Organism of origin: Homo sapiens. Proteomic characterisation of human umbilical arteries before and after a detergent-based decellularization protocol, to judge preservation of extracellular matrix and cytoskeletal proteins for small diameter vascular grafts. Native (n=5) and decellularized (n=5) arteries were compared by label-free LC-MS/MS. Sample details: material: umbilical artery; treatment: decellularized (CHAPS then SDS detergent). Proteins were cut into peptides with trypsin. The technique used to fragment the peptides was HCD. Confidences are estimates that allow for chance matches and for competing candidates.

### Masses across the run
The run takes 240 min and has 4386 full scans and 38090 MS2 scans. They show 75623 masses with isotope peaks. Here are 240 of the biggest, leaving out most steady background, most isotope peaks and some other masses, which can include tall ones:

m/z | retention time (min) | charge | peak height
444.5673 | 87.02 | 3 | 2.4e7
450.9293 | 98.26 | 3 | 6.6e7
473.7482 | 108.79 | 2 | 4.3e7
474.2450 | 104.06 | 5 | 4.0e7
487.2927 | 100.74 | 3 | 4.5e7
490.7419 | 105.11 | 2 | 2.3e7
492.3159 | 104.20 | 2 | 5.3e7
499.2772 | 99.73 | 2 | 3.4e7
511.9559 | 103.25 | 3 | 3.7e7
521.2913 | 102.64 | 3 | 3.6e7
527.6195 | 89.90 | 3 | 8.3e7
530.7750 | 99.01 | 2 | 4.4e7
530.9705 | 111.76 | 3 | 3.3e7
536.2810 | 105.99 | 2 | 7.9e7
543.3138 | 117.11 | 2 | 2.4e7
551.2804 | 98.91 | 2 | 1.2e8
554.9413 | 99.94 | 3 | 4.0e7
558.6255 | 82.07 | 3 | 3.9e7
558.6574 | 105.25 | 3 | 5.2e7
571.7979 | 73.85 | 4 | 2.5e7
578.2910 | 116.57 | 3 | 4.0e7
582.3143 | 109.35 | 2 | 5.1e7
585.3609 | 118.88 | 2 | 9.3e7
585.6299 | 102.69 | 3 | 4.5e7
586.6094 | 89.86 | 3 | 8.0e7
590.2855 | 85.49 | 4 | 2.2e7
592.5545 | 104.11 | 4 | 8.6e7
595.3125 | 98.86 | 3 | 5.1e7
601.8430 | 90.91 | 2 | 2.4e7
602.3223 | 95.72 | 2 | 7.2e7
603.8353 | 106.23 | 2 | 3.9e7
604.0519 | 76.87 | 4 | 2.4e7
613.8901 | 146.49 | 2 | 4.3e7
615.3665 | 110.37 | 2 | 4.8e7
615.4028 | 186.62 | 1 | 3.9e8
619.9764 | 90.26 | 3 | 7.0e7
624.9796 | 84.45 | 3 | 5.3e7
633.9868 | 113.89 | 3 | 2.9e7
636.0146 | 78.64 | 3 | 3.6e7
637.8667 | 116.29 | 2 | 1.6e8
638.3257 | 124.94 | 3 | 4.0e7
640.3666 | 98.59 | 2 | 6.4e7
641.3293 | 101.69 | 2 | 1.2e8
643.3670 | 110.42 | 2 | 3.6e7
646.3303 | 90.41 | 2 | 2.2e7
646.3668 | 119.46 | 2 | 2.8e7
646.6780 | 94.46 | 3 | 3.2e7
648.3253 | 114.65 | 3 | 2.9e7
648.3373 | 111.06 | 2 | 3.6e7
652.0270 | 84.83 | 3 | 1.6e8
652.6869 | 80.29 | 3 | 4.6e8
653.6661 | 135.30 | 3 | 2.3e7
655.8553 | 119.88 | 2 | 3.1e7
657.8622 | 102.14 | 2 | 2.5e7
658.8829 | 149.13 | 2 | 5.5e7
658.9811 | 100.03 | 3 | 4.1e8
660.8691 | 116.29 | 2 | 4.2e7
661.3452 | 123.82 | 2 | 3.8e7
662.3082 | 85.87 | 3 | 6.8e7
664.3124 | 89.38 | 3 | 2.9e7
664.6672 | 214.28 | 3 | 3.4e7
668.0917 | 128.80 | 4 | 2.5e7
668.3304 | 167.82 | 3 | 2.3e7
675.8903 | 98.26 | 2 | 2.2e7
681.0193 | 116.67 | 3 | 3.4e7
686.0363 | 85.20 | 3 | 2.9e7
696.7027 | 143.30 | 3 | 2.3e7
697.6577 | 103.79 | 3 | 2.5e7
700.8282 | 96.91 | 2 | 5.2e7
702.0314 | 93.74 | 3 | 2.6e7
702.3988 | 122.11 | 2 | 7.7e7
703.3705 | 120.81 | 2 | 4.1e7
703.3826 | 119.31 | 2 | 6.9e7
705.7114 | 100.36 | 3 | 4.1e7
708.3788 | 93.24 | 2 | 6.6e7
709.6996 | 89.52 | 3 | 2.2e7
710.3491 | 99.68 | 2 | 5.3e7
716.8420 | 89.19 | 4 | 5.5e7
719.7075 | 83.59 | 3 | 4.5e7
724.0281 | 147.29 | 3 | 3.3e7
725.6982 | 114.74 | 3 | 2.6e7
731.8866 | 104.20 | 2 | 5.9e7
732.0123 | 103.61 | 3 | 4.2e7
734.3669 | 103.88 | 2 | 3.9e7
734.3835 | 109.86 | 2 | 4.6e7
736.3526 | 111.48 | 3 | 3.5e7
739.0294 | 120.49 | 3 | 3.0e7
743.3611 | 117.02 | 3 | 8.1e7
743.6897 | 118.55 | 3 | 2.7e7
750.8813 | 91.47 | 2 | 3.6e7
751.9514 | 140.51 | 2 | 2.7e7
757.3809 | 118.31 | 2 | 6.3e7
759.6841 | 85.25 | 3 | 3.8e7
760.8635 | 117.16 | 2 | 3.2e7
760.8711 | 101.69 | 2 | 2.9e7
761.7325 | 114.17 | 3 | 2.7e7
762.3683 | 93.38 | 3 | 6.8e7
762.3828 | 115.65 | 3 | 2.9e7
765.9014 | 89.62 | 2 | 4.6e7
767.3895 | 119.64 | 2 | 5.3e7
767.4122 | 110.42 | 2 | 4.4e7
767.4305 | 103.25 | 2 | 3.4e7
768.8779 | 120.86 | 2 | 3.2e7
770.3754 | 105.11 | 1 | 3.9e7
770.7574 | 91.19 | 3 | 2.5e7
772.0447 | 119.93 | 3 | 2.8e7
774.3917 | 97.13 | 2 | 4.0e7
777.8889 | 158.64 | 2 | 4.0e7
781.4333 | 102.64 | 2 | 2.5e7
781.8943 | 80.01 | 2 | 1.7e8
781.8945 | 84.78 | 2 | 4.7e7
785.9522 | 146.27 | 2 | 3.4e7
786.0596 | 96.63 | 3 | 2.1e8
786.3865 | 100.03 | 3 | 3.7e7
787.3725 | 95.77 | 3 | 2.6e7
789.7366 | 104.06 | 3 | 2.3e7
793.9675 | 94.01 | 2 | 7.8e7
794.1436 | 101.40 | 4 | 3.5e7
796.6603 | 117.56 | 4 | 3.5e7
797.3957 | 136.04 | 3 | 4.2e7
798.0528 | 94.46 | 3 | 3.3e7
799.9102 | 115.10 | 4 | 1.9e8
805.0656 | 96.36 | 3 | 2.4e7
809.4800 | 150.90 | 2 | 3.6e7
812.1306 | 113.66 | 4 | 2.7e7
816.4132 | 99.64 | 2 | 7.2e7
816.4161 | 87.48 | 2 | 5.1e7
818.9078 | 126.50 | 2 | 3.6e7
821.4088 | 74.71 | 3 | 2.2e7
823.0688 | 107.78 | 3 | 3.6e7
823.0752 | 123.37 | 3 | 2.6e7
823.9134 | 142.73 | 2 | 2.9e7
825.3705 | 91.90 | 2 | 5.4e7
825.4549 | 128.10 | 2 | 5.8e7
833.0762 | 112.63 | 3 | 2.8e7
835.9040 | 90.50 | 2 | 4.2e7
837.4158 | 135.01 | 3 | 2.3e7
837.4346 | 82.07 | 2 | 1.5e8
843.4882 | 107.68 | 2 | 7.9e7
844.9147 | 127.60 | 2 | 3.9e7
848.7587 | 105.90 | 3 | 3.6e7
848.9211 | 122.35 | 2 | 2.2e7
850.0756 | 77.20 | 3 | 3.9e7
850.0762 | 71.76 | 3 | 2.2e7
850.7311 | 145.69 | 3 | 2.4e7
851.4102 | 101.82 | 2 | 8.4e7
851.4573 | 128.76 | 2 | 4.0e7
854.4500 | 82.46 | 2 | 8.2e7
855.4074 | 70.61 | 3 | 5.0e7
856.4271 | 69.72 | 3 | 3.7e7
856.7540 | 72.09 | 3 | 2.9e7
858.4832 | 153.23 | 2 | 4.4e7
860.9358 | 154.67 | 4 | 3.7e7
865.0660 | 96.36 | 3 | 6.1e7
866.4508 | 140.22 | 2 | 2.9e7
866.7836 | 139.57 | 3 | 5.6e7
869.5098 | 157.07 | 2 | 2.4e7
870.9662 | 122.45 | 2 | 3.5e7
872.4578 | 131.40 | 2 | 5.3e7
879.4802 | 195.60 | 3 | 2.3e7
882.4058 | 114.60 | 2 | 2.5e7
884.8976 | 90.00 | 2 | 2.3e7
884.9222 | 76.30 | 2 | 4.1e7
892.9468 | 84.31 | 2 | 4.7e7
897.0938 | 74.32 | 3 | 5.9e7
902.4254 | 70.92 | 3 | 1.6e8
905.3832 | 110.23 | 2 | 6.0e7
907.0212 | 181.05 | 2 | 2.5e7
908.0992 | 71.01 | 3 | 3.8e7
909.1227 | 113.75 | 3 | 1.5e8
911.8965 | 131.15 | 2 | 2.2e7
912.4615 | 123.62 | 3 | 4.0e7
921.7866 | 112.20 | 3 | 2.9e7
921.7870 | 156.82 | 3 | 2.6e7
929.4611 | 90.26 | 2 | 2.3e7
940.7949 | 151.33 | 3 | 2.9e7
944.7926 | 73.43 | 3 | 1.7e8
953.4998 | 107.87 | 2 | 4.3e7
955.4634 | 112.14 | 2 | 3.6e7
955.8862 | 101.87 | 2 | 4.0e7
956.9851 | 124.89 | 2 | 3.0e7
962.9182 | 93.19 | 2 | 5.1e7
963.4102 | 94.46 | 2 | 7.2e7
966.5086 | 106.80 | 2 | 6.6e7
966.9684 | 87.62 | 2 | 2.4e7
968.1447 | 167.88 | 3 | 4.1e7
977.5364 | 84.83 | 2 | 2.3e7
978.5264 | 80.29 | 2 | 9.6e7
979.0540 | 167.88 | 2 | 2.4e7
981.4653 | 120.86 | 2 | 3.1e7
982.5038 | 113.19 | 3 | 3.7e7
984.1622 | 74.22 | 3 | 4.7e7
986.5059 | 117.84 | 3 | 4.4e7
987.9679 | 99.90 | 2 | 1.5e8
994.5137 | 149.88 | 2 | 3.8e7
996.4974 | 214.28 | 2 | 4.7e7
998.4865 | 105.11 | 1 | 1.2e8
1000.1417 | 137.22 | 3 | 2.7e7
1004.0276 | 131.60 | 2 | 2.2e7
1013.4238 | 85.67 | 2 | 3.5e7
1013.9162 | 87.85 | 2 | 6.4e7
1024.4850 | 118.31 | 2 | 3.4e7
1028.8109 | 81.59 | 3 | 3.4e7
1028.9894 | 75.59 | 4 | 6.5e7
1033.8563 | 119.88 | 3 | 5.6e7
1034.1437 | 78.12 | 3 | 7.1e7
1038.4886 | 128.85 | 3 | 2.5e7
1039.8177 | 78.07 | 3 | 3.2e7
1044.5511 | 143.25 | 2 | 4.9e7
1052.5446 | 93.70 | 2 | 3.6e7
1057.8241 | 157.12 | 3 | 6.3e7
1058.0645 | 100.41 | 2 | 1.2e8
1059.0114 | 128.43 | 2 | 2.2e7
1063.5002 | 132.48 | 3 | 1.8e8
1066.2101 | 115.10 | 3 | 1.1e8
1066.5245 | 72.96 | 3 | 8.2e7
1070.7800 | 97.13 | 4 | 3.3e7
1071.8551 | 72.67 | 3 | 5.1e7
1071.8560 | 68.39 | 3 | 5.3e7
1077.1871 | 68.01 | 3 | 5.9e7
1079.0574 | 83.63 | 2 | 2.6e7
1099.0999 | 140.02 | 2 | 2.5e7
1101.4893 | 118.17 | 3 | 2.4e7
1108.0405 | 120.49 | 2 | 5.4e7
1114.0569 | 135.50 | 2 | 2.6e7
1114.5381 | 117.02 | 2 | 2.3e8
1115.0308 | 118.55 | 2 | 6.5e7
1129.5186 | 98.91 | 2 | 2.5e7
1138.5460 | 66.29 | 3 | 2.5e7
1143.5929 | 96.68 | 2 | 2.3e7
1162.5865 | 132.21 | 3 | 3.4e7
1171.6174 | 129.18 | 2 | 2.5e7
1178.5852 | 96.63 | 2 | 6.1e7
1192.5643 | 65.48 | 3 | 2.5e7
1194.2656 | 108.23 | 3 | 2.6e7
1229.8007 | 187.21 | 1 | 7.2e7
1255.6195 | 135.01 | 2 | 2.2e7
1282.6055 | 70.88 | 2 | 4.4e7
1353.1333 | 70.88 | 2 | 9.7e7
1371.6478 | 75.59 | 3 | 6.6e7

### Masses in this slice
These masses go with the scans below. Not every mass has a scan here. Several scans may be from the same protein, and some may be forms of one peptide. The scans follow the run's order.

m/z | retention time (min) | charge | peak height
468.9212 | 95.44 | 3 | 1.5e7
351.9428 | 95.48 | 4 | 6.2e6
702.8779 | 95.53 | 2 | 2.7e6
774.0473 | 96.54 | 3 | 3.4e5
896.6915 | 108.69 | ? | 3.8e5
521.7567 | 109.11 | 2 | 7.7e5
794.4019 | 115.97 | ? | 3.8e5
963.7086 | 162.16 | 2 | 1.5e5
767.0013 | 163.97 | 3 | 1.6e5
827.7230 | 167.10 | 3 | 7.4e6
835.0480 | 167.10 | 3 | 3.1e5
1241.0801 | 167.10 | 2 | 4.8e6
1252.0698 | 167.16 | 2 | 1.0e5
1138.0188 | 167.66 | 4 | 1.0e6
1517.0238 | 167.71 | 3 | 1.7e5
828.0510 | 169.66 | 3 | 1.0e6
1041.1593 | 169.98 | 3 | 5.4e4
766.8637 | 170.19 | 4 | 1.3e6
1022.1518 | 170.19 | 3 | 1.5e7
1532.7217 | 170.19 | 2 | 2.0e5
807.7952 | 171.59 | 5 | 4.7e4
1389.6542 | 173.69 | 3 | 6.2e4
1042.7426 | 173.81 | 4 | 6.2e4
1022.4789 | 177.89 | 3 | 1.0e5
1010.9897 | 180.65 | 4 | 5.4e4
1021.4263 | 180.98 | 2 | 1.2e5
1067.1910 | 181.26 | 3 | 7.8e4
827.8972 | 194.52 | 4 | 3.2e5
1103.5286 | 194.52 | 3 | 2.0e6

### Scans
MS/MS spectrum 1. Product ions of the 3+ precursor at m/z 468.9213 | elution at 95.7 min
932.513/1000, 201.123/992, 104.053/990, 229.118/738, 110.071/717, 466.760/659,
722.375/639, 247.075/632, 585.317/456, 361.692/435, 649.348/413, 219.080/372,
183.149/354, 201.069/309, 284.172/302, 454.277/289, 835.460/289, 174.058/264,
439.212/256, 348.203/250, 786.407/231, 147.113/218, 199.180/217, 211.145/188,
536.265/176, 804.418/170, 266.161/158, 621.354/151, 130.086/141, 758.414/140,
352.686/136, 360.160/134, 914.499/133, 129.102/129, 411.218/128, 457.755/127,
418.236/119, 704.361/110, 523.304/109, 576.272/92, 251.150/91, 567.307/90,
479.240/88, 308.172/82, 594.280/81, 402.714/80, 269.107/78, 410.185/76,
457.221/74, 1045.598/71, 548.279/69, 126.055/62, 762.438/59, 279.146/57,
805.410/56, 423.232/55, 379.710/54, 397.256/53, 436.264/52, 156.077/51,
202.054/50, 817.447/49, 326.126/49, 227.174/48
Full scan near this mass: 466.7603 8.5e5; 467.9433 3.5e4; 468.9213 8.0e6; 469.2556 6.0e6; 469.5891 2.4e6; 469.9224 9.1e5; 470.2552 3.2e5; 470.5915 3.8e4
Assigned peaks:
147.113	y1 +K
284.172	y2 +H
397.256	y3 +L
454.277	y4 +G
585.317	y5 +M
722.375	y6 +H
361.692	y6++
835.460	y7 +L
418.236	y7++
932.513	y8 +P
466.760	y8++
1045.598	y9 +L
523.304	y9++
247.075	b2 +MD
360.160	b3 +L
129.102	y1-H2O
130.086	y1-NH3
266.161	y2-H2O
436.264	y4-H2O
219.080	a2
183.149	int LP-CO
199.180	int LL-CO
201.123	int DL-CO
211.145	int LP
227.174	int LL
229.118	int DL
251.150	int LH
269.107	int HM
308.172	int GLH
326.126	int HMG
348.203	int PLH
439.212	int LHMG
479.240	int PLHM
536.265	int PLHMG
649.348	int PLHMGL
104.053	imm M
110.071	imm H
Candidates:
1) MDLLPLHMGLHK [99%]

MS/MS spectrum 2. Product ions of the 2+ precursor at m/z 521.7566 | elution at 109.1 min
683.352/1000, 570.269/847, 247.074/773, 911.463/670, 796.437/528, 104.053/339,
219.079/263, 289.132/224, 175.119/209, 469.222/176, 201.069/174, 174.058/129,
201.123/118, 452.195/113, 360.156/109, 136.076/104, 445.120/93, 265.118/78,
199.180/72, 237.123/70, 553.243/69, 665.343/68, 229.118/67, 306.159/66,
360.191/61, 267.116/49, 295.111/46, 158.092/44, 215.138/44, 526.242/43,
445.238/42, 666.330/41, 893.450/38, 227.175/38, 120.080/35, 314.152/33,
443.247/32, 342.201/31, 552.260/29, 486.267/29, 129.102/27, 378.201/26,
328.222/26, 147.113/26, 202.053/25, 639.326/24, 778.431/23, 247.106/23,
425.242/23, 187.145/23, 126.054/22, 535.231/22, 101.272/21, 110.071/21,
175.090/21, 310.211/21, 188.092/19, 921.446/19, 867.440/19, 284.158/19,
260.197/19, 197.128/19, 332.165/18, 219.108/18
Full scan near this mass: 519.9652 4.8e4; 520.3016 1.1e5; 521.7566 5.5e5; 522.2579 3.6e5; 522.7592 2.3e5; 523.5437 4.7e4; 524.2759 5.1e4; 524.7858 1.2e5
Relative to scan 1, the neutral mass is about 362.24 Da lighter. The peaks in common include that scan's b2 and b3. Moved by the same mass: that scan's y8 to 570.269 (y5 here), y9 to 683.352 (y6 here).
Assigned peaks:
570.269	y5
683.352	y6 +L
796.437	y7 +L
911.463	y8 +D
247.074	b2 +MD
360.156	b3 +L
893.450	y8-H2O
219.079	a2
332.165	a3
199.180	int LL-CO
201.123	int DL-CO
227.175	int LL
229.118	int DL
342.201	int DLL
104.053	imm M
110.071	imm H
Candidates:
1) MDLLPLHM[+15.9949]G [60%]
2) MDLLP[+15.9949]LHMG [35%]
The doubt is over which residue is modified.

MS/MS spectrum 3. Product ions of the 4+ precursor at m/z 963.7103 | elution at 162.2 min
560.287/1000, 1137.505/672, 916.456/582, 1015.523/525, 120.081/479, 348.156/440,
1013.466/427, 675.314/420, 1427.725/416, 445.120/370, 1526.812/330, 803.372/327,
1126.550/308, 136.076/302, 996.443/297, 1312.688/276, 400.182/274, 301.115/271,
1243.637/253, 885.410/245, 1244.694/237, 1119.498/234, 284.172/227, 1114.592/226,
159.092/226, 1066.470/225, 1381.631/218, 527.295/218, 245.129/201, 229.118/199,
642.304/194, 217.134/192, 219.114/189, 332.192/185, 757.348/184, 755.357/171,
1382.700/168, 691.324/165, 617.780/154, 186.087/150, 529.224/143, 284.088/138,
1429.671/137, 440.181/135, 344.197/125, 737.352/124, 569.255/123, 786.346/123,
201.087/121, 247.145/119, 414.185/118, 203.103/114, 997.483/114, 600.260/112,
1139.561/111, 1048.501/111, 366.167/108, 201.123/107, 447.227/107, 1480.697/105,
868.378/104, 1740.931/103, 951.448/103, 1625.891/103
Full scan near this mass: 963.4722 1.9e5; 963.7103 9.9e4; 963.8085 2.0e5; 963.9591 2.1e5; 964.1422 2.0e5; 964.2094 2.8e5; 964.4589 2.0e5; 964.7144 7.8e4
Assigned peaks:
284.172	y2 +HK
527.295	y5 +GSV
757.348	y7 +DD
885.410	y8 +Q
1013.466	y9 +Q
1126.550	y10 +I
951.448	b8
1066.470	b9 +D
1137.505	b10 +A
569.255	b10++
617.780	b11++ +P
1381.631	b12 +F
691.324	b12++
1480.697	b13 +V
868.378	y8-NH3
996.443	y9-NH3
755.357	y13-NH3++
284.088	b3-H2O
1119.498	b10-H2O
301.115	int NAD
344.197	int PFV
348.156	int FAE
400.182	int VNAD
447.227	int VFAE
120.081	imm F
136.076	imm Y
159.092	imm W
Candidates:
1) EGDLSTK[+57.0215]YDAPFVFAEVNADVVDWIQQDDGSVHK [40%]
2) none of these [60%]

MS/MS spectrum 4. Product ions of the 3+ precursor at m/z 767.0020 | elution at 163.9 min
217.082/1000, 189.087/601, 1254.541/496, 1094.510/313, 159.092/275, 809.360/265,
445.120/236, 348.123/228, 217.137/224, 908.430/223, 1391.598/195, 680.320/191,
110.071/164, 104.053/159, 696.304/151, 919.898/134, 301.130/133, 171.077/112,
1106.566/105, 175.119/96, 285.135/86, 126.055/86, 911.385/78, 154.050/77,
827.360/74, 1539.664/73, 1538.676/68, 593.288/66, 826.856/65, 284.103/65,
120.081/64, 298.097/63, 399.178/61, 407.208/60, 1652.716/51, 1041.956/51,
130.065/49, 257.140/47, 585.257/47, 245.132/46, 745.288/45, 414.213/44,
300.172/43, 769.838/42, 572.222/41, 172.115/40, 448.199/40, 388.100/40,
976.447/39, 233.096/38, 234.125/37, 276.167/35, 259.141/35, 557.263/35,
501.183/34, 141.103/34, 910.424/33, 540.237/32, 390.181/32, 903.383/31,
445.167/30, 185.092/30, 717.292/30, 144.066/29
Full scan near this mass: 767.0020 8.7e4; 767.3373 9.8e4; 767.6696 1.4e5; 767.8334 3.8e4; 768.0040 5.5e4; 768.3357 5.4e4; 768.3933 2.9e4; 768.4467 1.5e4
Assigned peaks:
175.119	y1 +R
276.167	y2 +T
407.208	y3 +M
593.288	y4 +W
680.320	y5 +S
809.360	y6 +E
1094.510	y8 +WV
1254.541	y9 +C[+57.0215]
1538.676	y11 +FH
769.838	y11++
1652.716	y12 +N
826.856	y12++
919.898	y13++ +W
976.447	y14++ +I
1041.956	y15++ +M
217.082	b2 +SE
348.123	b3 +M
259.141	y2-NH3
390.181	y3-NH3
911.385	y13-NH3++
189.087	a2
217.137	int MI-CO
233.096	int MT
245.132	int MI
257.140	int FH-CO
285.135	int FH
298.097	int HC[+57.0215]
300.172	int IW
301.130	int WN
399.178	int NFH
414.213	int IWN
445.167	int FHC[+57.0215]
448.199	int WNF
585.257	int WNFH
104.053	imm M
110.071	imm H
120.081	imm F
159.092	imm W
827.360	y12++ iso1
1539.664	y11 iso1
Candidates:
1) SEMIWNFHC[+57.0215]WVESWMTR [99%]

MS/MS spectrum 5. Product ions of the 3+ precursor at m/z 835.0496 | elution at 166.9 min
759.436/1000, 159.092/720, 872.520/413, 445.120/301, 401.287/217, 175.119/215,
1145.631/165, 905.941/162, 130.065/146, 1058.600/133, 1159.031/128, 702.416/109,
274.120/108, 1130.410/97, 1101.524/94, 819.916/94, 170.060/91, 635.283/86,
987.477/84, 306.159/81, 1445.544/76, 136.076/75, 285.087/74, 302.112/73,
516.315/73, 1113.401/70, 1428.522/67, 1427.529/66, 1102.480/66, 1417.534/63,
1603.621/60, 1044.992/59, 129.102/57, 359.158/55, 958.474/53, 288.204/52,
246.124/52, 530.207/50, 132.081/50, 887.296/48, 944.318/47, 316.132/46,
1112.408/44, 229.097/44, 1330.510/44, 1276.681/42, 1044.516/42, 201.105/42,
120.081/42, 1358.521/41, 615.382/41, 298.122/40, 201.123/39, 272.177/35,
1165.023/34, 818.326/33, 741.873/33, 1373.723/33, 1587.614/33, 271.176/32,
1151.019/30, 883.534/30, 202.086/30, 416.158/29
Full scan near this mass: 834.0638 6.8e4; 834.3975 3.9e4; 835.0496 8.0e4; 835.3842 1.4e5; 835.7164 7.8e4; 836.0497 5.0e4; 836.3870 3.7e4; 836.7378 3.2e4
Assigned peaks:
175.119	y1 +R
288.204	y2 +L
401.287	y3 +I
516.315	y4 +D
615.382	y5 +V
702.416	y6 +S
759.436	y7 +G
872.520	y8 +I
1058.600	y9 +W
1145.631	y10 +S
1276.681	y11 +M
1373.723	y12 +P
905.941	y17++
987.477	y18++ +Y
1101.524	y20++ +NN
1159.031	y21++ +D
302.112	b2 +WD
416.158	b3 +N
530.207	b4 +N
887.296	b7 +YGD[+21.9819]
944.318	b8 +G
1130.410	b10 +VS
1358.521	b12 +PM
1445.544	b13 +S
271.176	y2-NH3
1112.408	b10-H2O
1113.401	b10-NH3
1427.529	b13-H2O
1428.522	b13-NH3
274.120	a2
1330.510	a12
1417.534	a13
229.097	int NN
298.122	int SPM-H2O
316.132	int SPM
359.158	int GSVD
136.076	imm Y
159.092	imm W
Candidates:
1) WDNNYGDGVSPMSWIGSVDILR with a sodium ion in place of a proton (+21.982 Da); the site is not settled [90%]

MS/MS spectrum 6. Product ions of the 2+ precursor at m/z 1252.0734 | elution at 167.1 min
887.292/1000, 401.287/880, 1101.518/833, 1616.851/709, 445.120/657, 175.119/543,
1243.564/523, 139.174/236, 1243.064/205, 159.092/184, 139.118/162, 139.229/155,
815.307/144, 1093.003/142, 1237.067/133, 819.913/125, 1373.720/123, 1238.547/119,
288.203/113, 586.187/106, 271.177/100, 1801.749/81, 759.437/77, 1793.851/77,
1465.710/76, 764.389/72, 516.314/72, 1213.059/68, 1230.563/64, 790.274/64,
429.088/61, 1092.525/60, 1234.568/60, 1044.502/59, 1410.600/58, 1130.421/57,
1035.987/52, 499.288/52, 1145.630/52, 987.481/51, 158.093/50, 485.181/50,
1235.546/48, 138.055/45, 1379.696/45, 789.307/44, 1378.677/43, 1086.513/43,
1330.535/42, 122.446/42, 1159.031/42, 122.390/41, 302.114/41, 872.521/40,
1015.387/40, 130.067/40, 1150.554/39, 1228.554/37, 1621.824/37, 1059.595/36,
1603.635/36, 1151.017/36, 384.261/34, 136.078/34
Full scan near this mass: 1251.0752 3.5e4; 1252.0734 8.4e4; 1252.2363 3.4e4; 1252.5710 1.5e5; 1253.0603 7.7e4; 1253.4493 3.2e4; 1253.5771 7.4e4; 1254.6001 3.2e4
Same neutral mass as scan 5, at another charge and at about the same time. Recurring here: that scan's y4, y7, y8, y10, y12, y18++, y20++ and y21++.
Assigned peaks:
175.119	y1 +R
288.203	y2 +L
401.287	y3 +I
516.314	y4 +D
759.437	y7 +GSV
872.521	y8 +I
1145.630	y10 +SW
1373.720	y12 +PM
1616.851	y15 +GVS
987.481	y18++ +YGD[+21.9819]
1044.502	y19++ +N
1101.518	y20++ +N
1159.031	y21++ +D
302.114	b2 +WD
887.292	b7
1130.421	b10 +GVS
1801.749	b16
158.093	y1-NH3
271.177	y2-NH3
384.261	y3-NH3
499.288	y4-NH3
1793.851	y17-NH3
1035.987	y19-NH3++
1092.525	y20-H2O++
1093.003	y20-NH3++
1243.064	precursor-H2O++
1243.564	precursor-NH3++
136.078	imm Y
159.092	imm W
Candidates:
1) WDNNYGDGVSPMSWIGSVDILR, carrying a sodium ion in place of a proton (+21.982 Da) at an undetermined site [90%]

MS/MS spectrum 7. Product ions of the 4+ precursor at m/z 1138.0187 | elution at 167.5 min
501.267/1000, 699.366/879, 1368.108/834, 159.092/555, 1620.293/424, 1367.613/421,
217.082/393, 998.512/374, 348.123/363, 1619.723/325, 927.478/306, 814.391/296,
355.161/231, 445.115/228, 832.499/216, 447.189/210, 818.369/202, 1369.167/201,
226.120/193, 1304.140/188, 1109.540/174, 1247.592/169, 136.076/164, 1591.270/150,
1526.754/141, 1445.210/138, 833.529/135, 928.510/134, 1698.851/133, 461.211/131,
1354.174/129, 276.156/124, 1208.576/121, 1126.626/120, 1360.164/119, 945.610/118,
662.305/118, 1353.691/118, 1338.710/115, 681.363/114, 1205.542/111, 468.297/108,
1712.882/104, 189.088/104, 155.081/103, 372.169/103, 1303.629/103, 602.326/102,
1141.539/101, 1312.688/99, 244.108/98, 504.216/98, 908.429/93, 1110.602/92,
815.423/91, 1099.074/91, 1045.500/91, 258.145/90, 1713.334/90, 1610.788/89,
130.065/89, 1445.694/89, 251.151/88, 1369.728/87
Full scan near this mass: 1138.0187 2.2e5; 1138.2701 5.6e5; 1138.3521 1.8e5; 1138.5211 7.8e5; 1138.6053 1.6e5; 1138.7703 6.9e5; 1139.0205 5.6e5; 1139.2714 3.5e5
Assigned peaks:
276.156	y2 +EK
501.267	y4 +PQ
602.326	y5 +T
699.366	y6 +P
814.391	y7 +D
927.478	y8 +L
998.512	y9 +A
1312.688	y11 +WQ
217.082	b2 +SE
348.123	b3 +M
461.211	b4 +I
1619.723	b12
1367.613	b21++
258.145	y2-H2O
130.065	y2-NH3++
681.363	y6-H2O
1109.540	y10-NH3
189.088	a2
155.081	int PG
226.120	int QP
244.108	int GW
355.161	int PQE
372.169	int GWQ
447.189	int PGYE
504.216	int PGYEG
136.076	imm Y
159.092	imm W
1368.108	b21++ iso1
Candidates:
1) SEMIWNFHC[+57.0215]WVESWMTRPDLQPGYEGWQALDPTPQEK [90%]

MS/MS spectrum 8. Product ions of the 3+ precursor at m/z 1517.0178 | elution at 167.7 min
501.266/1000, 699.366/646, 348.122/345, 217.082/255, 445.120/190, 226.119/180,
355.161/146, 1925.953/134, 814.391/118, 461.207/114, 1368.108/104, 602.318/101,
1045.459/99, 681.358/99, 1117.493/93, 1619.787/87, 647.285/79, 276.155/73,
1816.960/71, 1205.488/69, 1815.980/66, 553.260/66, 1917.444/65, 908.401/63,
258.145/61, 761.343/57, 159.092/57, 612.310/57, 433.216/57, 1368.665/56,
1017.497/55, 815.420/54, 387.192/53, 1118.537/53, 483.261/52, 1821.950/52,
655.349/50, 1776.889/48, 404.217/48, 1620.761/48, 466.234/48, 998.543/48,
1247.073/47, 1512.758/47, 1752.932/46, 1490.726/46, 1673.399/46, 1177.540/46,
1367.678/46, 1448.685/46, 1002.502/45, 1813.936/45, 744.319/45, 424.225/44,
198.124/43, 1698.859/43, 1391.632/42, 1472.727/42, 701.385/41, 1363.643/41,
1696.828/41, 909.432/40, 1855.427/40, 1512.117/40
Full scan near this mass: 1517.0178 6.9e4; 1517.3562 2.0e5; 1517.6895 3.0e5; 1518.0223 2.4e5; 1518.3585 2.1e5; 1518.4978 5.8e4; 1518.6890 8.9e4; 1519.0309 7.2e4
Same neutral mass as scan 7, at another charge and at about the same time. The peaks in common include that scan's b2, b3, b4, y2, y4, y5, y6 and y7.
Assigned peaks:
276.155	y2 +EK
404.217	y3 +Q
501.266	y4 +P
602.318	y5 +T
699.366	y6 +P
814.391	y7 +D
217.082	b2 +SE
348.122	b3 +M
461.207	b4 +I
647.285	b5 +W
761.343	b6 +N
908.401	b7 +F
1045.459	b8 +H
1205.488	b9 +C[+57.0215]
258.145	y2-H2O
387.192	y3-NH3
483.261	y4-H2O
681.358	y6-H2O
433.216	a4
198.124	int QP-CO
226.119	int QP
355.161	int PQE
424.225	int PTPQ
553.260	int PTPQE
159.092	imm W
Candidates:
1) SEMIWNFHC[+57.0215]WVESWMTRPDLQPGYEGWQALDPTPQEK [90%]

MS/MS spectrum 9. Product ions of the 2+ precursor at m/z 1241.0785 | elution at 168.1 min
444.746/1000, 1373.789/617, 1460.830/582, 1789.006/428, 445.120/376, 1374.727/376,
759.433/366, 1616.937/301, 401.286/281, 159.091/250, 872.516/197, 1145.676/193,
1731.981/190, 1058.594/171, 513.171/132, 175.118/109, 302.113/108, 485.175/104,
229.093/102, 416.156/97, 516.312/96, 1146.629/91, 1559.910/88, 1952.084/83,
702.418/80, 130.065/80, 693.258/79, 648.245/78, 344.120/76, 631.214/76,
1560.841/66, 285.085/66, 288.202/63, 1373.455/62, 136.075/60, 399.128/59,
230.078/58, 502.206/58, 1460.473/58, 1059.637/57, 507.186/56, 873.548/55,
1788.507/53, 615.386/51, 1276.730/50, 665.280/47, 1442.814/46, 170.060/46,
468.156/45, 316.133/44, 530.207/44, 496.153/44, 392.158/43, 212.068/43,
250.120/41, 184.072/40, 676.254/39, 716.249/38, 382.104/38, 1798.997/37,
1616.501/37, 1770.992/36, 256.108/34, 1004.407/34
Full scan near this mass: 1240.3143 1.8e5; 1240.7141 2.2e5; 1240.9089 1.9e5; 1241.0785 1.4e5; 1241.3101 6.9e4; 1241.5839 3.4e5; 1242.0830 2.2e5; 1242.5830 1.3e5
Relative to scan 5, this peptide measures about 21.98 Da lighter. The peaks in common include scan 5's y2, y3, y4, y5, y6, y7, y8 and y9.
Assigned peaks:
175.118	y1 +R
288.202	y2 +L
401.286	y3 +I
516.312	y4 +D
615.386	y5 +V
702.418	y6 +S
759.433	y7 +G
872.516	y8 +I
1058.594	y9 +W
302.113	b2 +WD
416.156	b3 +N
693.258	b5 +NY
399.128	b3-NH3
513.171	b4-NH3
230.078	int GDG
316.133	int SPM
344.120	int DNN
392.158	int NNY
502.206	int PMSW
507.186	int DNNY
136.075	imm Y
159.091	imm W
Candidates:
1) WDNNYGDGVSPMSWIGSVDILR [99%]

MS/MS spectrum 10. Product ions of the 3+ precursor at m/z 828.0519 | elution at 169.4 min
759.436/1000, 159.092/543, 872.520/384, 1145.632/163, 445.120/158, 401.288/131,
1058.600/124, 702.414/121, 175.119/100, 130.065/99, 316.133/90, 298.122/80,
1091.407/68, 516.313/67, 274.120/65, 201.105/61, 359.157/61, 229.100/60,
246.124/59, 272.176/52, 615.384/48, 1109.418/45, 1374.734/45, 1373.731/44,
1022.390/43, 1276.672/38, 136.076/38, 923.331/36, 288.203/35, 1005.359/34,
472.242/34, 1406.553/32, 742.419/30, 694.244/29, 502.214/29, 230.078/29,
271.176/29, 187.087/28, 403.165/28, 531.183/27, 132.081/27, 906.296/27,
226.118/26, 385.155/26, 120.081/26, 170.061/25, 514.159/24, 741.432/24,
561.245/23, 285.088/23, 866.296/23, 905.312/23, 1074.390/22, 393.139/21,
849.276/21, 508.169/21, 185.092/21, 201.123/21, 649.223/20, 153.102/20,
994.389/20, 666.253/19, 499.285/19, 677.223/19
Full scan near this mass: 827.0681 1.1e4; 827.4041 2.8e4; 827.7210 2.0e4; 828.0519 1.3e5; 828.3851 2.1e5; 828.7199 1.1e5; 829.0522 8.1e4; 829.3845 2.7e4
Compared with scan 9, the neutral mass is about 0.99 Da heavier. Shared peaks include scan 9's y2, y3, y4, y5, y6, y7, y8 and y9. Shifted by that mass: that scan's b5 to 694.244.
Assigned peaks:
175.119	y1 +R
288.203	y2 +L
401.288	y3 +I
516.313	y4 +D
615.384	y5 +V
702.414	y6 +S
759.436	y7 +G
872.520	y8 +I
1058.600	y9 +W
1145.632	y10 +S
1276.672	y11 +M
1373.731	y12 +P
531.183	b4
694.244	b5 +Y
866.296	b7 +GD
1022.390	b9 +GV
1109.418	b10 +S
271.176	y2-NH3
499.285	y4-NH3
741.432	y7-H2O
514.159	b4-NH3
677.223	b5-NH3
849.276	b7-NH3
905.312	b8-H2O
906.296	b8-NH3
1005.359	b9-NH3
1091.407	b10-H2O
274.120	a2
666.253	a5
994.389	a9
185.092	int SP
201.105	int PM-CO
229.100	int PM
230.078	int N[+0.9840]N
298.122	int SPM-H2O
316.133	int SPM
359.157	int DGVS
393.139	int N[+0.9840]NY
403.165	int SPMS
502.214	int PMSW
508.169	int DN[+0.9840]NY
136.076	imm Y
159.092	imm W
1374.734	y12 iso1
Candidates:
1) WDN[+0.9840]NYGDGVSPMSWIGSVDILR [55%]
2) WDNN[+0.9840]YGDGVSPMSWIGSVDILR [45%]
The doubt is over which residue is modified.

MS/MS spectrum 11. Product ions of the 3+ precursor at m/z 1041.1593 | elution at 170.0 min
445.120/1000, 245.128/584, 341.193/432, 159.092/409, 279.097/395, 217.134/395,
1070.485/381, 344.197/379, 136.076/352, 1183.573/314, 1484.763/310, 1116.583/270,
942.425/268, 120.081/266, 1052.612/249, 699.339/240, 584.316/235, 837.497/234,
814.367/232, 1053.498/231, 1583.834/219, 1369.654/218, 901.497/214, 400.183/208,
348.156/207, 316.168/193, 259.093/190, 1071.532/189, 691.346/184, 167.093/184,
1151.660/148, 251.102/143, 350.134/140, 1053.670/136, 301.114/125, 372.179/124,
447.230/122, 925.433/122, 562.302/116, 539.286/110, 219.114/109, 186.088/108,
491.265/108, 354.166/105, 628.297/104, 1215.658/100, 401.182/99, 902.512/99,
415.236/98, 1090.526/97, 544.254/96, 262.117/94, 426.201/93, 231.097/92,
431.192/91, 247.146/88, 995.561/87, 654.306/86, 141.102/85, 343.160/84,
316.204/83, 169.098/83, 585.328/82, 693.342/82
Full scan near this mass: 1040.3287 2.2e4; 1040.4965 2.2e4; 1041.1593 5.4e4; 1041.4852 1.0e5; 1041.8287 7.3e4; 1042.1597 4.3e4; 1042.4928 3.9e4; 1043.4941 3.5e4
Assigned peaks:
341.193	y2 +H[+57.0215]K
584.316	y5 +GSV
699.339	y6 +D
814.367	y7 +D
942.425	y8 +Q
1070.485	y9 +Q
1183.573	y10 +I
1369.654	y11 +W
279.097	b2 +YD
350.134	b3 +A
251.102	a2
301.114	int NAD
316.168	int APF
343.160	int EVN
344.197	int PFV
348.156	int FAE
400.183	int VNAD
401.182	int VDW
415.236	int APFV
431.192	int DAPF
447.230	int VFAE
491.265	int PFVF
562.302	int PFVFA
691.346	int PFVFAE
120.081	imm F
136.076	imm Y
159.092	imm W
585.328	y5 iso1
Candidates:
1) YDAPFVFAEVNADVVDWIQQDDGSVH[+57.0215]K [20%]
2) YDAPFVFAEVNADVVDWIQQDDGSVHK[+57.0215] [20%]
3) none of these [60%]
The doubt is over which residue is modified.

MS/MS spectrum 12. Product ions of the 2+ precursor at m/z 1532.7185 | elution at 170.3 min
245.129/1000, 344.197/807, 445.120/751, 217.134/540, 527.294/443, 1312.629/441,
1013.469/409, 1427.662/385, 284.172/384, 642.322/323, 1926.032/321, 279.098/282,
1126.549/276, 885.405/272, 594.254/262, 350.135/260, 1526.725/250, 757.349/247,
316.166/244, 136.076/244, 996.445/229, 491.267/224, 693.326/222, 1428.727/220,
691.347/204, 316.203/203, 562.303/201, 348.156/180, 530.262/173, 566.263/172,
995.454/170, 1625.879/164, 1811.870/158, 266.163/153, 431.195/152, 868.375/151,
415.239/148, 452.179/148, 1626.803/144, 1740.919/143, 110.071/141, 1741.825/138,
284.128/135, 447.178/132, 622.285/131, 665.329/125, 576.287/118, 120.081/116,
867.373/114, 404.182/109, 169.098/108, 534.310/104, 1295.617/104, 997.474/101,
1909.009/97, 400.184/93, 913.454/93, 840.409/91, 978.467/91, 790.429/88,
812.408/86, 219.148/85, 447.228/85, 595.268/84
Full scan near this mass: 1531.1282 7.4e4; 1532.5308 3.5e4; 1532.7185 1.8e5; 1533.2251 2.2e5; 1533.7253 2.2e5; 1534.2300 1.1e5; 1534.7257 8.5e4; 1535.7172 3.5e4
Assigned peaks:
284.172	y2 +HK
527.294	y5 +GSV
642.322	y6 +D
757.349	y7 +D
885.405	y8 +Q
1013.469	y9 +Q
1126.549	y10 +I
1312.629	y11 +W
1427.662	y12 +D
1526.725	y13 +V
1811.870	y16 +ADV
279.098	b2 +YD
350.135	b3 +A
594.254	b5 +PF
693.326	b6 +V
266.163	y2-H2O
868.375	y8-NH3
995.454	y9-H2O
996.445	y9-NH3
566.263	a5
665.329	a6
169.098	int AP
217.134	int PF-CO
245.129	int PF
284.128	int DAP
316.166	int APF
344.197	int PFV
348.156	int FAE
400.184	int VNAD
415.239	int APFV
431.195	int DAPF
447.228	int VFAE
491.267	int PFVF
562.303	int PFVFA
691.347	int PFVFAE
110.071	imm H
120.081	imm F
136.076	imm Y
Candidates:
1) YDAPFVFAEVNADVVDWIQQDDGSVHK [99%]

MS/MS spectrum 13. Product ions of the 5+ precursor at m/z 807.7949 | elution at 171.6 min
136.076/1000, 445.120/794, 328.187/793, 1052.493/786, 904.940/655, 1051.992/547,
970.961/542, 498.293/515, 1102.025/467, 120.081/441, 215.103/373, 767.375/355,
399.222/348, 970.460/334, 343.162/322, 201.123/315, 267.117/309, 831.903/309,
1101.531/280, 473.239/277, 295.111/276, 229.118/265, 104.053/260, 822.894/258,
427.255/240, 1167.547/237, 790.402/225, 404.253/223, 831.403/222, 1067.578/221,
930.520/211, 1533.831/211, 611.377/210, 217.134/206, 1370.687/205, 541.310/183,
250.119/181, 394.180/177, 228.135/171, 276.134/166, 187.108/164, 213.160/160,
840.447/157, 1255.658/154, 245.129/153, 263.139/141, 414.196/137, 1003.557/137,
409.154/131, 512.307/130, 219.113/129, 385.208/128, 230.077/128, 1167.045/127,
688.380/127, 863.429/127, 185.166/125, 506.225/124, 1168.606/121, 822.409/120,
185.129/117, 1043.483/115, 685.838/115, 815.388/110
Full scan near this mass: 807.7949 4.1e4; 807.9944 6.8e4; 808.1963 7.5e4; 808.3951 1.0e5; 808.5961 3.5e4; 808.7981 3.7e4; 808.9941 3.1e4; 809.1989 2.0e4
Assigned peaks:
404.253	y4
541.310	y5 +H
688.380	y6 +F
930.520	y8 +GK[+57.0215]
1067.578	y9 +H
1255.658	y11 +ST
1370.687	y12 +D
685.838	y12++
767.375	y13++ +Y
831.403	y14++ +Q
904.940	y15++ +F
970.460	y16++ +M
1051.992	y17++ +Y
1101.531	y18++ +V
1167.045	y19++ +M
215.103	b2 +VD
328.187	b3 +I
427.255	b4 +V
498.293	b5 +A
611.377	b6 +I
840.447	b8 +ND
822.894	y14-NH3++
1043.483	y17-NH3++
187.108	a2
185.129	int AI
185.166	int IV-CO
201.123	int TV
213.160	int IV
217.134	int PF-CO
228.135	int IN
229.118	int DI
230.077	int ND
245.129	int PF
263.139	int VY
267.117	int YM-CO
276.134	int FQ
295.111	int YM
343.162	int IND
394.180	int YMV
399.222	int DIVA
409.154	int NYM
414.196	int AIND
473.239	int DPFI
506.225	int DLNY
104.053	imm M
120.081	imm F
136.076	imm Y
831.903	y14++ iso1
970.961	y16++ iso1
1052.493	y17++ iso1
1102.025	y18++ iso1
1167.547	y19++ iso1
Candidates:
1) VDIVAINDPFIDLNYMVYMFQYDSTHGK[+57.0215]FHGTVK [70%]
2) none of these [30%]

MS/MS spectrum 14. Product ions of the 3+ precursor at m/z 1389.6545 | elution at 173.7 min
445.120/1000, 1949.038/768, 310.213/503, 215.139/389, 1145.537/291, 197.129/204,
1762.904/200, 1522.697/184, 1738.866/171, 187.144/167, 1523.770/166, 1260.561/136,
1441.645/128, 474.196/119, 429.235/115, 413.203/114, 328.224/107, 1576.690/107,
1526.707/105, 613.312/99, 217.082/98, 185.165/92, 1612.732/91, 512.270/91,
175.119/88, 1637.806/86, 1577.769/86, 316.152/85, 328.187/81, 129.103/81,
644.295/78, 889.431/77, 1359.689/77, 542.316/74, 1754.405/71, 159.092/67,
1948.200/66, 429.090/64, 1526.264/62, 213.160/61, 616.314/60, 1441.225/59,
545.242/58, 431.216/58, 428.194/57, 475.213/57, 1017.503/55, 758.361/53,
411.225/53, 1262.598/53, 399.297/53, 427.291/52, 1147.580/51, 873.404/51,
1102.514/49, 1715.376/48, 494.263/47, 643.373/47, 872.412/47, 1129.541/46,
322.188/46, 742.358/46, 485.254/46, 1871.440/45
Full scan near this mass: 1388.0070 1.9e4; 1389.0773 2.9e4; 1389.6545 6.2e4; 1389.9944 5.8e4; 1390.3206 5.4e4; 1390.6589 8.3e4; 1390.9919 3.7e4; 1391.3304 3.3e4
Assigned peaks:
175.119	y1 +R
322.188	y2 +F
485.254	y3 +Y
613.312	y4 +Q
742.358	y5 +E
889.431	y6 +F
1145.537	y8 +QQ
1260.561	y9 +D
1522.697	y11 +YV
215.139	b2 +LT
328.224	b3 +I
427.291	b4 +V
542.316	b5 +D
643.373	b6 +T
872.412	y6-NH3
197.129	b2-H2O
310.213	b3-H2O
187.144	a2
399.297	a4
316.152	int VDT
328.187	int IVD
413.203	int VDTP
429.235	int TIVD
474.196	int PGFGD
475.213	int C[+57.0215]WK
545.242	int PGFGDA
159.092	imm W
873.404	y6-NH3 iso1
Candidates:
1) LTIVDTPGFGDAVNNTEC[+57.0215]WKPITDYVDQQFEQYFR [90%]

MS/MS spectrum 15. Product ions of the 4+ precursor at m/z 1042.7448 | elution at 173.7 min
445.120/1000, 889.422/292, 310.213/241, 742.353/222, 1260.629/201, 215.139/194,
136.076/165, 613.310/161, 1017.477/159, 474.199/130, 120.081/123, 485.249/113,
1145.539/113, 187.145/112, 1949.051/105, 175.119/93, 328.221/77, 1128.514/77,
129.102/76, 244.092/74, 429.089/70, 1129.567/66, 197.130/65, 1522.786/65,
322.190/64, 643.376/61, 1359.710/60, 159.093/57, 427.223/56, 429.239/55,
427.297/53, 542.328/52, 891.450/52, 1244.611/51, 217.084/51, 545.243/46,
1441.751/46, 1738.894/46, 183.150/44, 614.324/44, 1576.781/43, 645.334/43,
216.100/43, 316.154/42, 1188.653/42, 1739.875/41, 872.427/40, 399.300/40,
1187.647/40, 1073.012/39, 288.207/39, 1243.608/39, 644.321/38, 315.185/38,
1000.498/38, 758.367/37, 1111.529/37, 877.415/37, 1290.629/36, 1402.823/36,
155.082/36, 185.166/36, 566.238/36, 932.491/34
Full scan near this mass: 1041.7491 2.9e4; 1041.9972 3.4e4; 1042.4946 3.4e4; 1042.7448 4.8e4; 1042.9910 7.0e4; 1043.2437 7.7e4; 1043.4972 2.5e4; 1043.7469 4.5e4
Assigned peaks:
175.119	y1 +R
322.190	y2 +F
485.249	y3 +Y
613.310	y4 +Q
742.353	y5 +E
889.422	y6 +F
1017.477	y7 +Q
1145.539	y8 +Q
215.139	b2 +LT
328.221	b3 +I
427.297	b4 +V
542.328	b5 +D
643.376	b6 +T
1128.514	y8-NH3
197.130	b2-H2O
310.213	b3-H2O
187.145	a2
399.300	a4
155.082	int PG
216.100	int NT
217.084	int DT
244.092	int DQ
315.185	int WK
316.154	int VDT
427.223	int PITD
429.239	int TIVD
474.199	int PGFGD
545.243	int PGFGDA
120.081	imm F
136.076	imm Y
159.093	imm W
614.324	y4 iso1
Candidates:
1) LTIVDTPGFGDAVNNTEC[+57.0215]WKPITDYVDQQFEQYFR isolated at M+1 [80%]
2) none of these [20%]

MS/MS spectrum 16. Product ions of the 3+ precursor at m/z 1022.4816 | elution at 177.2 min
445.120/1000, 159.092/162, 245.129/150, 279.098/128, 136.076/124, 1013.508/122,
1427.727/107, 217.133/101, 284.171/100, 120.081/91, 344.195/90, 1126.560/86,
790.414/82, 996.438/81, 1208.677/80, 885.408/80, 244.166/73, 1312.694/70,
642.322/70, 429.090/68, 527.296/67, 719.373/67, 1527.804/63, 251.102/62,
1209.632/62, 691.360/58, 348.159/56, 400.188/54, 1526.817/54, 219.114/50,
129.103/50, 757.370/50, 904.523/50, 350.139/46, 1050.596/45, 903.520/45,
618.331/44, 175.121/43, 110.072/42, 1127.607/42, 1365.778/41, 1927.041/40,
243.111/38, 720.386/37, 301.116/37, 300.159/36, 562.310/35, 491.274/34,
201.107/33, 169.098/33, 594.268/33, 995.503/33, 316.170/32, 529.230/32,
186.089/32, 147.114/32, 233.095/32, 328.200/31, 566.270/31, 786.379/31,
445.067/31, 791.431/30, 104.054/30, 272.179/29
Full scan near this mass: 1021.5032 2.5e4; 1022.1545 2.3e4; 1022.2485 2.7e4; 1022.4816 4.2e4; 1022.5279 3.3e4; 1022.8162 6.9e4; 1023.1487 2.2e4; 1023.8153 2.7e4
Assigned peaks:
147.114	y1 +K
284.171	y2 +H
527.296	y5 +GSV
642.322	y6 +D
757.370	y7 +D
885.408	y8 +Q
1126.560	y10 +IQ
279.098	b2 +YD
350.139	b3 +A
594.268	b5 +PF
129.103	y1-H2O
996.438	y9-NH3
251.102	a2
566.270	a5
300.159	int AEV
301.116	int NAD
316.170	int APF
344.195	int PFV
348.159	int FAE
400.188	int VNAD
491.274	int PFVF
562.310	int PFVFA
691.360	int PFVFAE
110.072	imm H
120.081	imm F
136.076	imm Y
159.092	imm W
Candidates:
1) YDAPFVFAEVNADVVDWIQQDDGSVHK isolated at M+1 [80%]
2) YDAPFVFAEVN[+0.9840]ADVVDWIQQDDGSVHK [10%]

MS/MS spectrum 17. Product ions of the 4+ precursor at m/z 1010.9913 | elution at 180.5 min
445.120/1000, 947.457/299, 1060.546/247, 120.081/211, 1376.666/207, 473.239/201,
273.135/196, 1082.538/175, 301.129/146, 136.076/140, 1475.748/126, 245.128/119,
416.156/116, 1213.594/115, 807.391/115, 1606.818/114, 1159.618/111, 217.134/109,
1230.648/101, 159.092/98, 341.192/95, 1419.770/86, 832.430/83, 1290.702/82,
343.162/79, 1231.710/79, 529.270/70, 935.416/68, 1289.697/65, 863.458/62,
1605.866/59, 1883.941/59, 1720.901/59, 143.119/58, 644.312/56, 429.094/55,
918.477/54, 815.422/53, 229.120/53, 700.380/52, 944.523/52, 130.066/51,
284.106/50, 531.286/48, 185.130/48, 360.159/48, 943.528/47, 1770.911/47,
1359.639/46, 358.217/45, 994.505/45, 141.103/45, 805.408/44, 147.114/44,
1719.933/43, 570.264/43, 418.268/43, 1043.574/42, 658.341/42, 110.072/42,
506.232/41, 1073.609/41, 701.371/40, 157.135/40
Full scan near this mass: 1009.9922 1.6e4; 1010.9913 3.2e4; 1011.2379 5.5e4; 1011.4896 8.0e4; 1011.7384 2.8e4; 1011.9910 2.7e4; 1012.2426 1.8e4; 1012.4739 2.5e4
Assigned peaks:
147.114	y1 +K
341.192	y3 +HG
529.270	y5 +ST
644.312	y6 +D
807.391	y7 +Y
935.416	y8 +Q
994.505	y25+++
832.430	b8
947.457	b9 +D
1060.546	b10 +I
1159.618	b11 +V
1230.648	b12 +A
815.422	b8-NH3
1213.594	b12-NH3
343.162	int IND
358.217	int PFI
360.159	int DPF
473.239	int DPFI
506.232	int DLNY
110.072	imm H
120.081	imm F
136.076	imm Y
Candidates:
1) AAFNSGK[+57.0215]VDIVAINDPFIDLNYMVYMFQYDSTHGK [35%]
2) none of these [65%]

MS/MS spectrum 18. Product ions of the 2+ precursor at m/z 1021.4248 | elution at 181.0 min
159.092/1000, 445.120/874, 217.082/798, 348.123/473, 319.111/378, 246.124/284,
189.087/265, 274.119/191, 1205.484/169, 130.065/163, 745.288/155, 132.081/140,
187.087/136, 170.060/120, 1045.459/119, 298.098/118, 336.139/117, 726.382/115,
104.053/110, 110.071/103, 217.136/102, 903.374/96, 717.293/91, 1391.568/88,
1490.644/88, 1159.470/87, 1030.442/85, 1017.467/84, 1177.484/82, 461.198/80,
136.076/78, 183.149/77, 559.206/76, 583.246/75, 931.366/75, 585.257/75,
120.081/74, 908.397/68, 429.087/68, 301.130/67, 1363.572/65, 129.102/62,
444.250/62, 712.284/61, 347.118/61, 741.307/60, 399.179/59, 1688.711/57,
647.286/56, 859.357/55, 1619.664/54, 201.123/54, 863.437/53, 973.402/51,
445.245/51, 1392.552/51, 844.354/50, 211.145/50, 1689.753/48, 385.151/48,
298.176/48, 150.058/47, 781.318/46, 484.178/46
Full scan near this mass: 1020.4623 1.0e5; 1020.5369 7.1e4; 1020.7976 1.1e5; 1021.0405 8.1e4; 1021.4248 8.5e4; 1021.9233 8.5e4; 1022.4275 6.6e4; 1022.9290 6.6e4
Against scan 4, the neutral mass is about 257.15 Da lighter. Recurring here: scan 4's b2 and b3. Shifted by that mass: scan 4's y3 to 150.058 (y1 here), y4 to 336.139 (y2 here).
Assigned peaks:
150.058	y1 +M
336.139	y2 +W
217.082	b2 +SE
348.123	b3 +M
647.286	b5 +IW
908.397	b7 +NF
1045.459	b8 +H
1205.484	b9 +C[+57.0215]
1391.568	b10 +W
1490.644	b11 +V
1619.664	b12 +E
1688.711	b13-H2O
189.087	a2
1017.467	a8
1177.484	a9
1363.572	a10
246.124	int SW-CO
274.119	int SW
298.098	int HC[+57.0215]
301.130	int WN
347.118	int C[+57.0215]W
399.179	int NFH
484.178	int HC[+57.0215]W
559.206	int NFHC[+57.0215]
583.246	int HC[+57.0215]WV
585.257	int WNFH
104.053	imm M
110.071	imm H
120.081	imm F
159.092	imm W
1392.552	b10 iso1
Candidates:
1) SEMIWNFHC[+57.0215]WVESWM [99%]

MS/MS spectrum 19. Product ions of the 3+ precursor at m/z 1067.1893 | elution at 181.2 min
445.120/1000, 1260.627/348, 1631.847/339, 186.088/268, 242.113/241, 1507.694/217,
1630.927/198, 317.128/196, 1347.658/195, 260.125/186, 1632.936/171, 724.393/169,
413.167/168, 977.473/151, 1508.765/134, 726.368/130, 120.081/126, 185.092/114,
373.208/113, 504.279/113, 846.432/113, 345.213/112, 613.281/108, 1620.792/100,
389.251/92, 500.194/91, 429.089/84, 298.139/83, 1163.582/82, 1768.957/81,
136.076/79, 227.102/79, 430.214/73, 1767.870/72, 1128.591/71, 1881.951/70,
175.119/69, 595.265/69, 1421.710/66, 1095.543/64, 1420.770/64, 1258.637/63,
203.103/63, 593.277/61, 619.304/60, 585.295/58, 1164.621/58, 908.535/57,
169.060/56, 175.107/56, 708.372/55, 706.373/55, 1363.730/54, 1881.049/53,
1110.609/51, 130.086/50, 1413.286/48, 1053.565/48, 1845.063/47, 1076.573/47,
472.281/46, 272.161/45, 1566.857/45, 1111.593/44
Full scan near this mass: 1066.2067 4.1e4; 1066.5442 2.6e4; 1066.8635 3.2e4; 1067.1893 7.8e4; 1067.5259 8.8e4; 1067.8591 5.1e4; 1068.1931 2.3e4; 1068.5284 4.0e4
Assigned peaks:
175.119	y1 +R
389.251	y3 +LT
504.279	y4 +D
619.304	y5 +D
846.432	y7 +NL
977.473	y8 +M
1163.582	y10 +SV
1260.627	y11 +P
1347.658	y12 +S
1507.694	y13 +C[+57.0215]
186.088	b2 +GQ
317.128	b3 +M
430.214	b4 +I
593.277	b5 +Y
169.060	b2-NH3
298.139	int PEA
413.167	int PEAD
500.194	int PEADS
613.281	int PEADSI
120.081	imm F
136.076	imm Y
Candidates:
1) GQMIYLPEADSILFLC[+57.0215]SPSVMNLDDLTR isolated at M+1 [99%]

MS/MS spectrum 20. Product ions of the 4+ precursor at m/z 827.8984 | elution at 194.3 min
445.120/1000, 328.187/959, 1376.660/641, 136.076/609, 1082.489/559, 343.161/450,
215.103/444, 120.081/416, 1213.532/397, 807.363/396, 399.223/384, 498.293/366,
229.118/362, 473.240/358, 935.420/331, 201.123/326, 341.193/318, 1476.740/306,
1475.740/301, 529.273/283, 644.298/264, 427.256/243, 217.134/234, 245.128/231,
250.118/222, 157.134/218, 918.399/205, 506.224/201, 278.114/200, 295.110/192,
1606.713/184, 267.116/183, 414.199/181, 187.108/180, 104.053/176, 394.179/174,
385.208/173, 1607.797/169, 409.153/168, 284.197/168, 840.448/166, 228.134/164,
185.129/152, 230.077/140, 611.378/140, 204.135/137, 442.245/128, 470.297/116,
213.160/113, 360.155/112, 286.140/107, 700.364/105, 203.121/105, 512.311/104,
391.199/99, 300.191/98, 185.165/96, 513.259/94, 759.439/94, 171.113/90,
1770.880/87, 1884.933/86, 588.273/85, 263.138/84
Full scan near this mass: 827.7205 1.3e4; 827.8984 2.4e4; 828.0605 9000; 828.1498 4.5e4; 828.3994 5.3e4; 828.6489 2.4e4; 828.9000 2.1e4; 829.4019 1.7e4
Assigned peaks:
204.135	y2 +GK
341.193	y3 +H
442.245	y4 +T
529.273	y5 +S
644.298	y6 +D
807.363	y7 +Y
935.420	y8 +Q
1082.489	y9 +F
1213.532	y10 +M
1606.713	y13 +MVY
215.103	b2 +VD
328.187	b3 +I
427.256	b4 +V
498.293	b5 +A
611.378	b6 +I
840.448	b8 +ND
918.399	y8-NH3
187.108	a2
300.191	a3
470.297	a5
157.134	int AI-CO
171.113	int VA
185.129	int AI
185.165	int IV-CO
201.123	int DI-CO
213.160	int IV
217.134	int PF-CO
228.134	int IN
229.118	int DI
230.077	int ND
245.128	int PF
250.118	int NY-CO
263.138	int VY
267.116	int YM-CO
278.114	int NY
284.197	int IVA
295.110	int YM
343.161	int IND
360.155	int DPF
391.199	int LNY
394.179	int YMV
399.223	int DIVA
409.153	int NYM
414.199	int AIND
473.240	int DPFI
506.224	int DLNY
700.364	int PFIDLN
104.053	imm M
120.081	imm F
136.076	imm Y
Candidates:
1) VDIVAINDPFIDLNYMVYMFQYDSTHGK [99%]

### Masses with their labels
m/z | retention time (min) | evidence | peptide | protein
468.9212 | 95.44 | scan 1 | MDLLPLHMGLHK | TGM2
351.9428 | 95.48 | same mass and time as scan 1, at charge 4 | MDLLPLHMGLHK | TGM2
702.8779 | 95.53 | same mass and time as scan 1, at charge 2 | MDLLPLHMGLHK | TGM2
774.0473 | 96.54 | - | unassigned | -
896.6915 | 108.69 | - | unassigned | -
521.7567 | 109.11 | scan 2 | MDLLPLHM[+15.9949]G (site uncertain) | TGM2
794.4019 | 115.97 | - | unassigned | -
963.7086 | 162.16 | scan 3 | EGDLSTK[+57.0215]YDAPFVFAEVNADVVDWIQQDDGSVHK (only a guess) | TGM2, if the peptide is right
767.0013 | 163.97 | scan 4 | SEMIWNFHC[+57.0215]WVESWMTR | TGM2
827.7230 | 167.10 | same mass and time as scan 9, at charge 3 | WDNNYGDGVSPMSWIGSVDILR | TGM2
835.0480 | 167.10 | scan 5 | WDNNYGDGVSPMSWIGSVDILR, carrying a sodium ion in place of a proton (+21.982 Da) at an undetermined site | TGM2
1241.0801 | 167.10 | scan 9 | WDNNYGDGVSPMSWIGSVDILR | TGM2
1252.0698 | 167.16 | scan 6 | WDNNYGDGVSPMSWIGSVDILR with a sodium ion in place of a proton (+21.982 Da); the site is not settled | TGM2
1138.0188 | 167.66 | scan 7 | SEMIWNFHC[+57.0215]WVESWMTRPDLQPGYEGWQALDPTPQEK | TGM2
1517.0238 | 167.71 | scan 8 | SEMIWNFHC[+57.0215]WVESWMTRPDLQPGYEGWQALDPTPQEK | TGM2
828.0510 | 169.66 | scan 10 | WDN[+0.9840]NYGDGVSPMSWIGSVDILR (site uncertain) | TGM2
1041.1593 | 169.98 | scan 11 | YDAPFVFAEVNADVVDWIQQDDGSVH[+57.0215]K (only a guess) | TGM2, if the peptide is right
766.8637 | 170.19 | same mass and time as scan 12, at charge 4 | YDAPFVFAEVNADVVDWIQQDDGSVHK | TGM2
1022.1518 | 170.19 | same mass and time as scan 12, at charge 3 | YDAPFVFAEVNADVVDWIQQDDGSVHK | TGM2
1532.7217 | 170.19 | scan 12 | YDAPFVFAEVNADVVDWIQQDDGSVHK | TGM2
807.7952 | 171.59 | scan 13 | VDIVAINDPFIDLNYMVYMFQYDSTHGK[+57.0215]FHGTVK (uncertain) | GAPDH, if the peptide is right
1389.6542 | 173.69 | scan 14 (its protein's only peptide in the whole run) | LTIVDTPGFGDAVNNTEC[+57.0215]WKPITDYVDQQFEQYFR | SEPTIN5 (rests on one peptide)
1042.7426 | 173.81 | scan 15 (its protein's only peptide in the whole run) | LTIVDTPGFGDAVNNTEC[+57.0215]WKPITDYVDQQFEQYFR isolated at M+1 (uncertain) | SEPTIN5, if the peptide is right (rests on one peptide)
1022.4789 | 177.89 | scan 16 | YDAPFVFAEVNADVVDWIQQDDGSVHK isolated at M+1 (modification uncertain) | TGM2
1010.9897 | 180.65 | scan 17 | AAFNSGK[+57.0215]VDIVAINDPFIDLNYMVYMFQYDSTHGK (only a guess) | GAPDH, if the peptide is right
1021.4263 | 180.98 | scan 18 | SEMIWNFHC[+57.0215]WVESWM | TGM2
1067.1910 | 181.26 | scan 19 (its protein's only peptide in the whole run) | GQMIYLPEADSILFLC[+57.0215]SPSVMNLDDLTR isolated at M+1 | GUCY1B1 (rests on one peptide)
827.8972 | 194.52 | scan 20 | VDIVAINDPFIDLNYMVYMFQYDSTHGK | GAPDH
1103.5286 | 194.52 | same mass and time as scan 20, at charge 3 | VDIVAINDPFIDLNYMVYMFQYDSTHGK | GAPDH

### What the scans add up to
- Scans 1, 2, 4, 5, 6, 7, 8, 9, 10, 12, 16 and 18: 7 peptides of Protein-glutamine gamma-glutamyltransferase 2 (TGM2, P21980). These scans cover residues 241-262, 328-364, 388-414 and 652-663 of its 687 residues. Scans 3 and 11 may belong here too.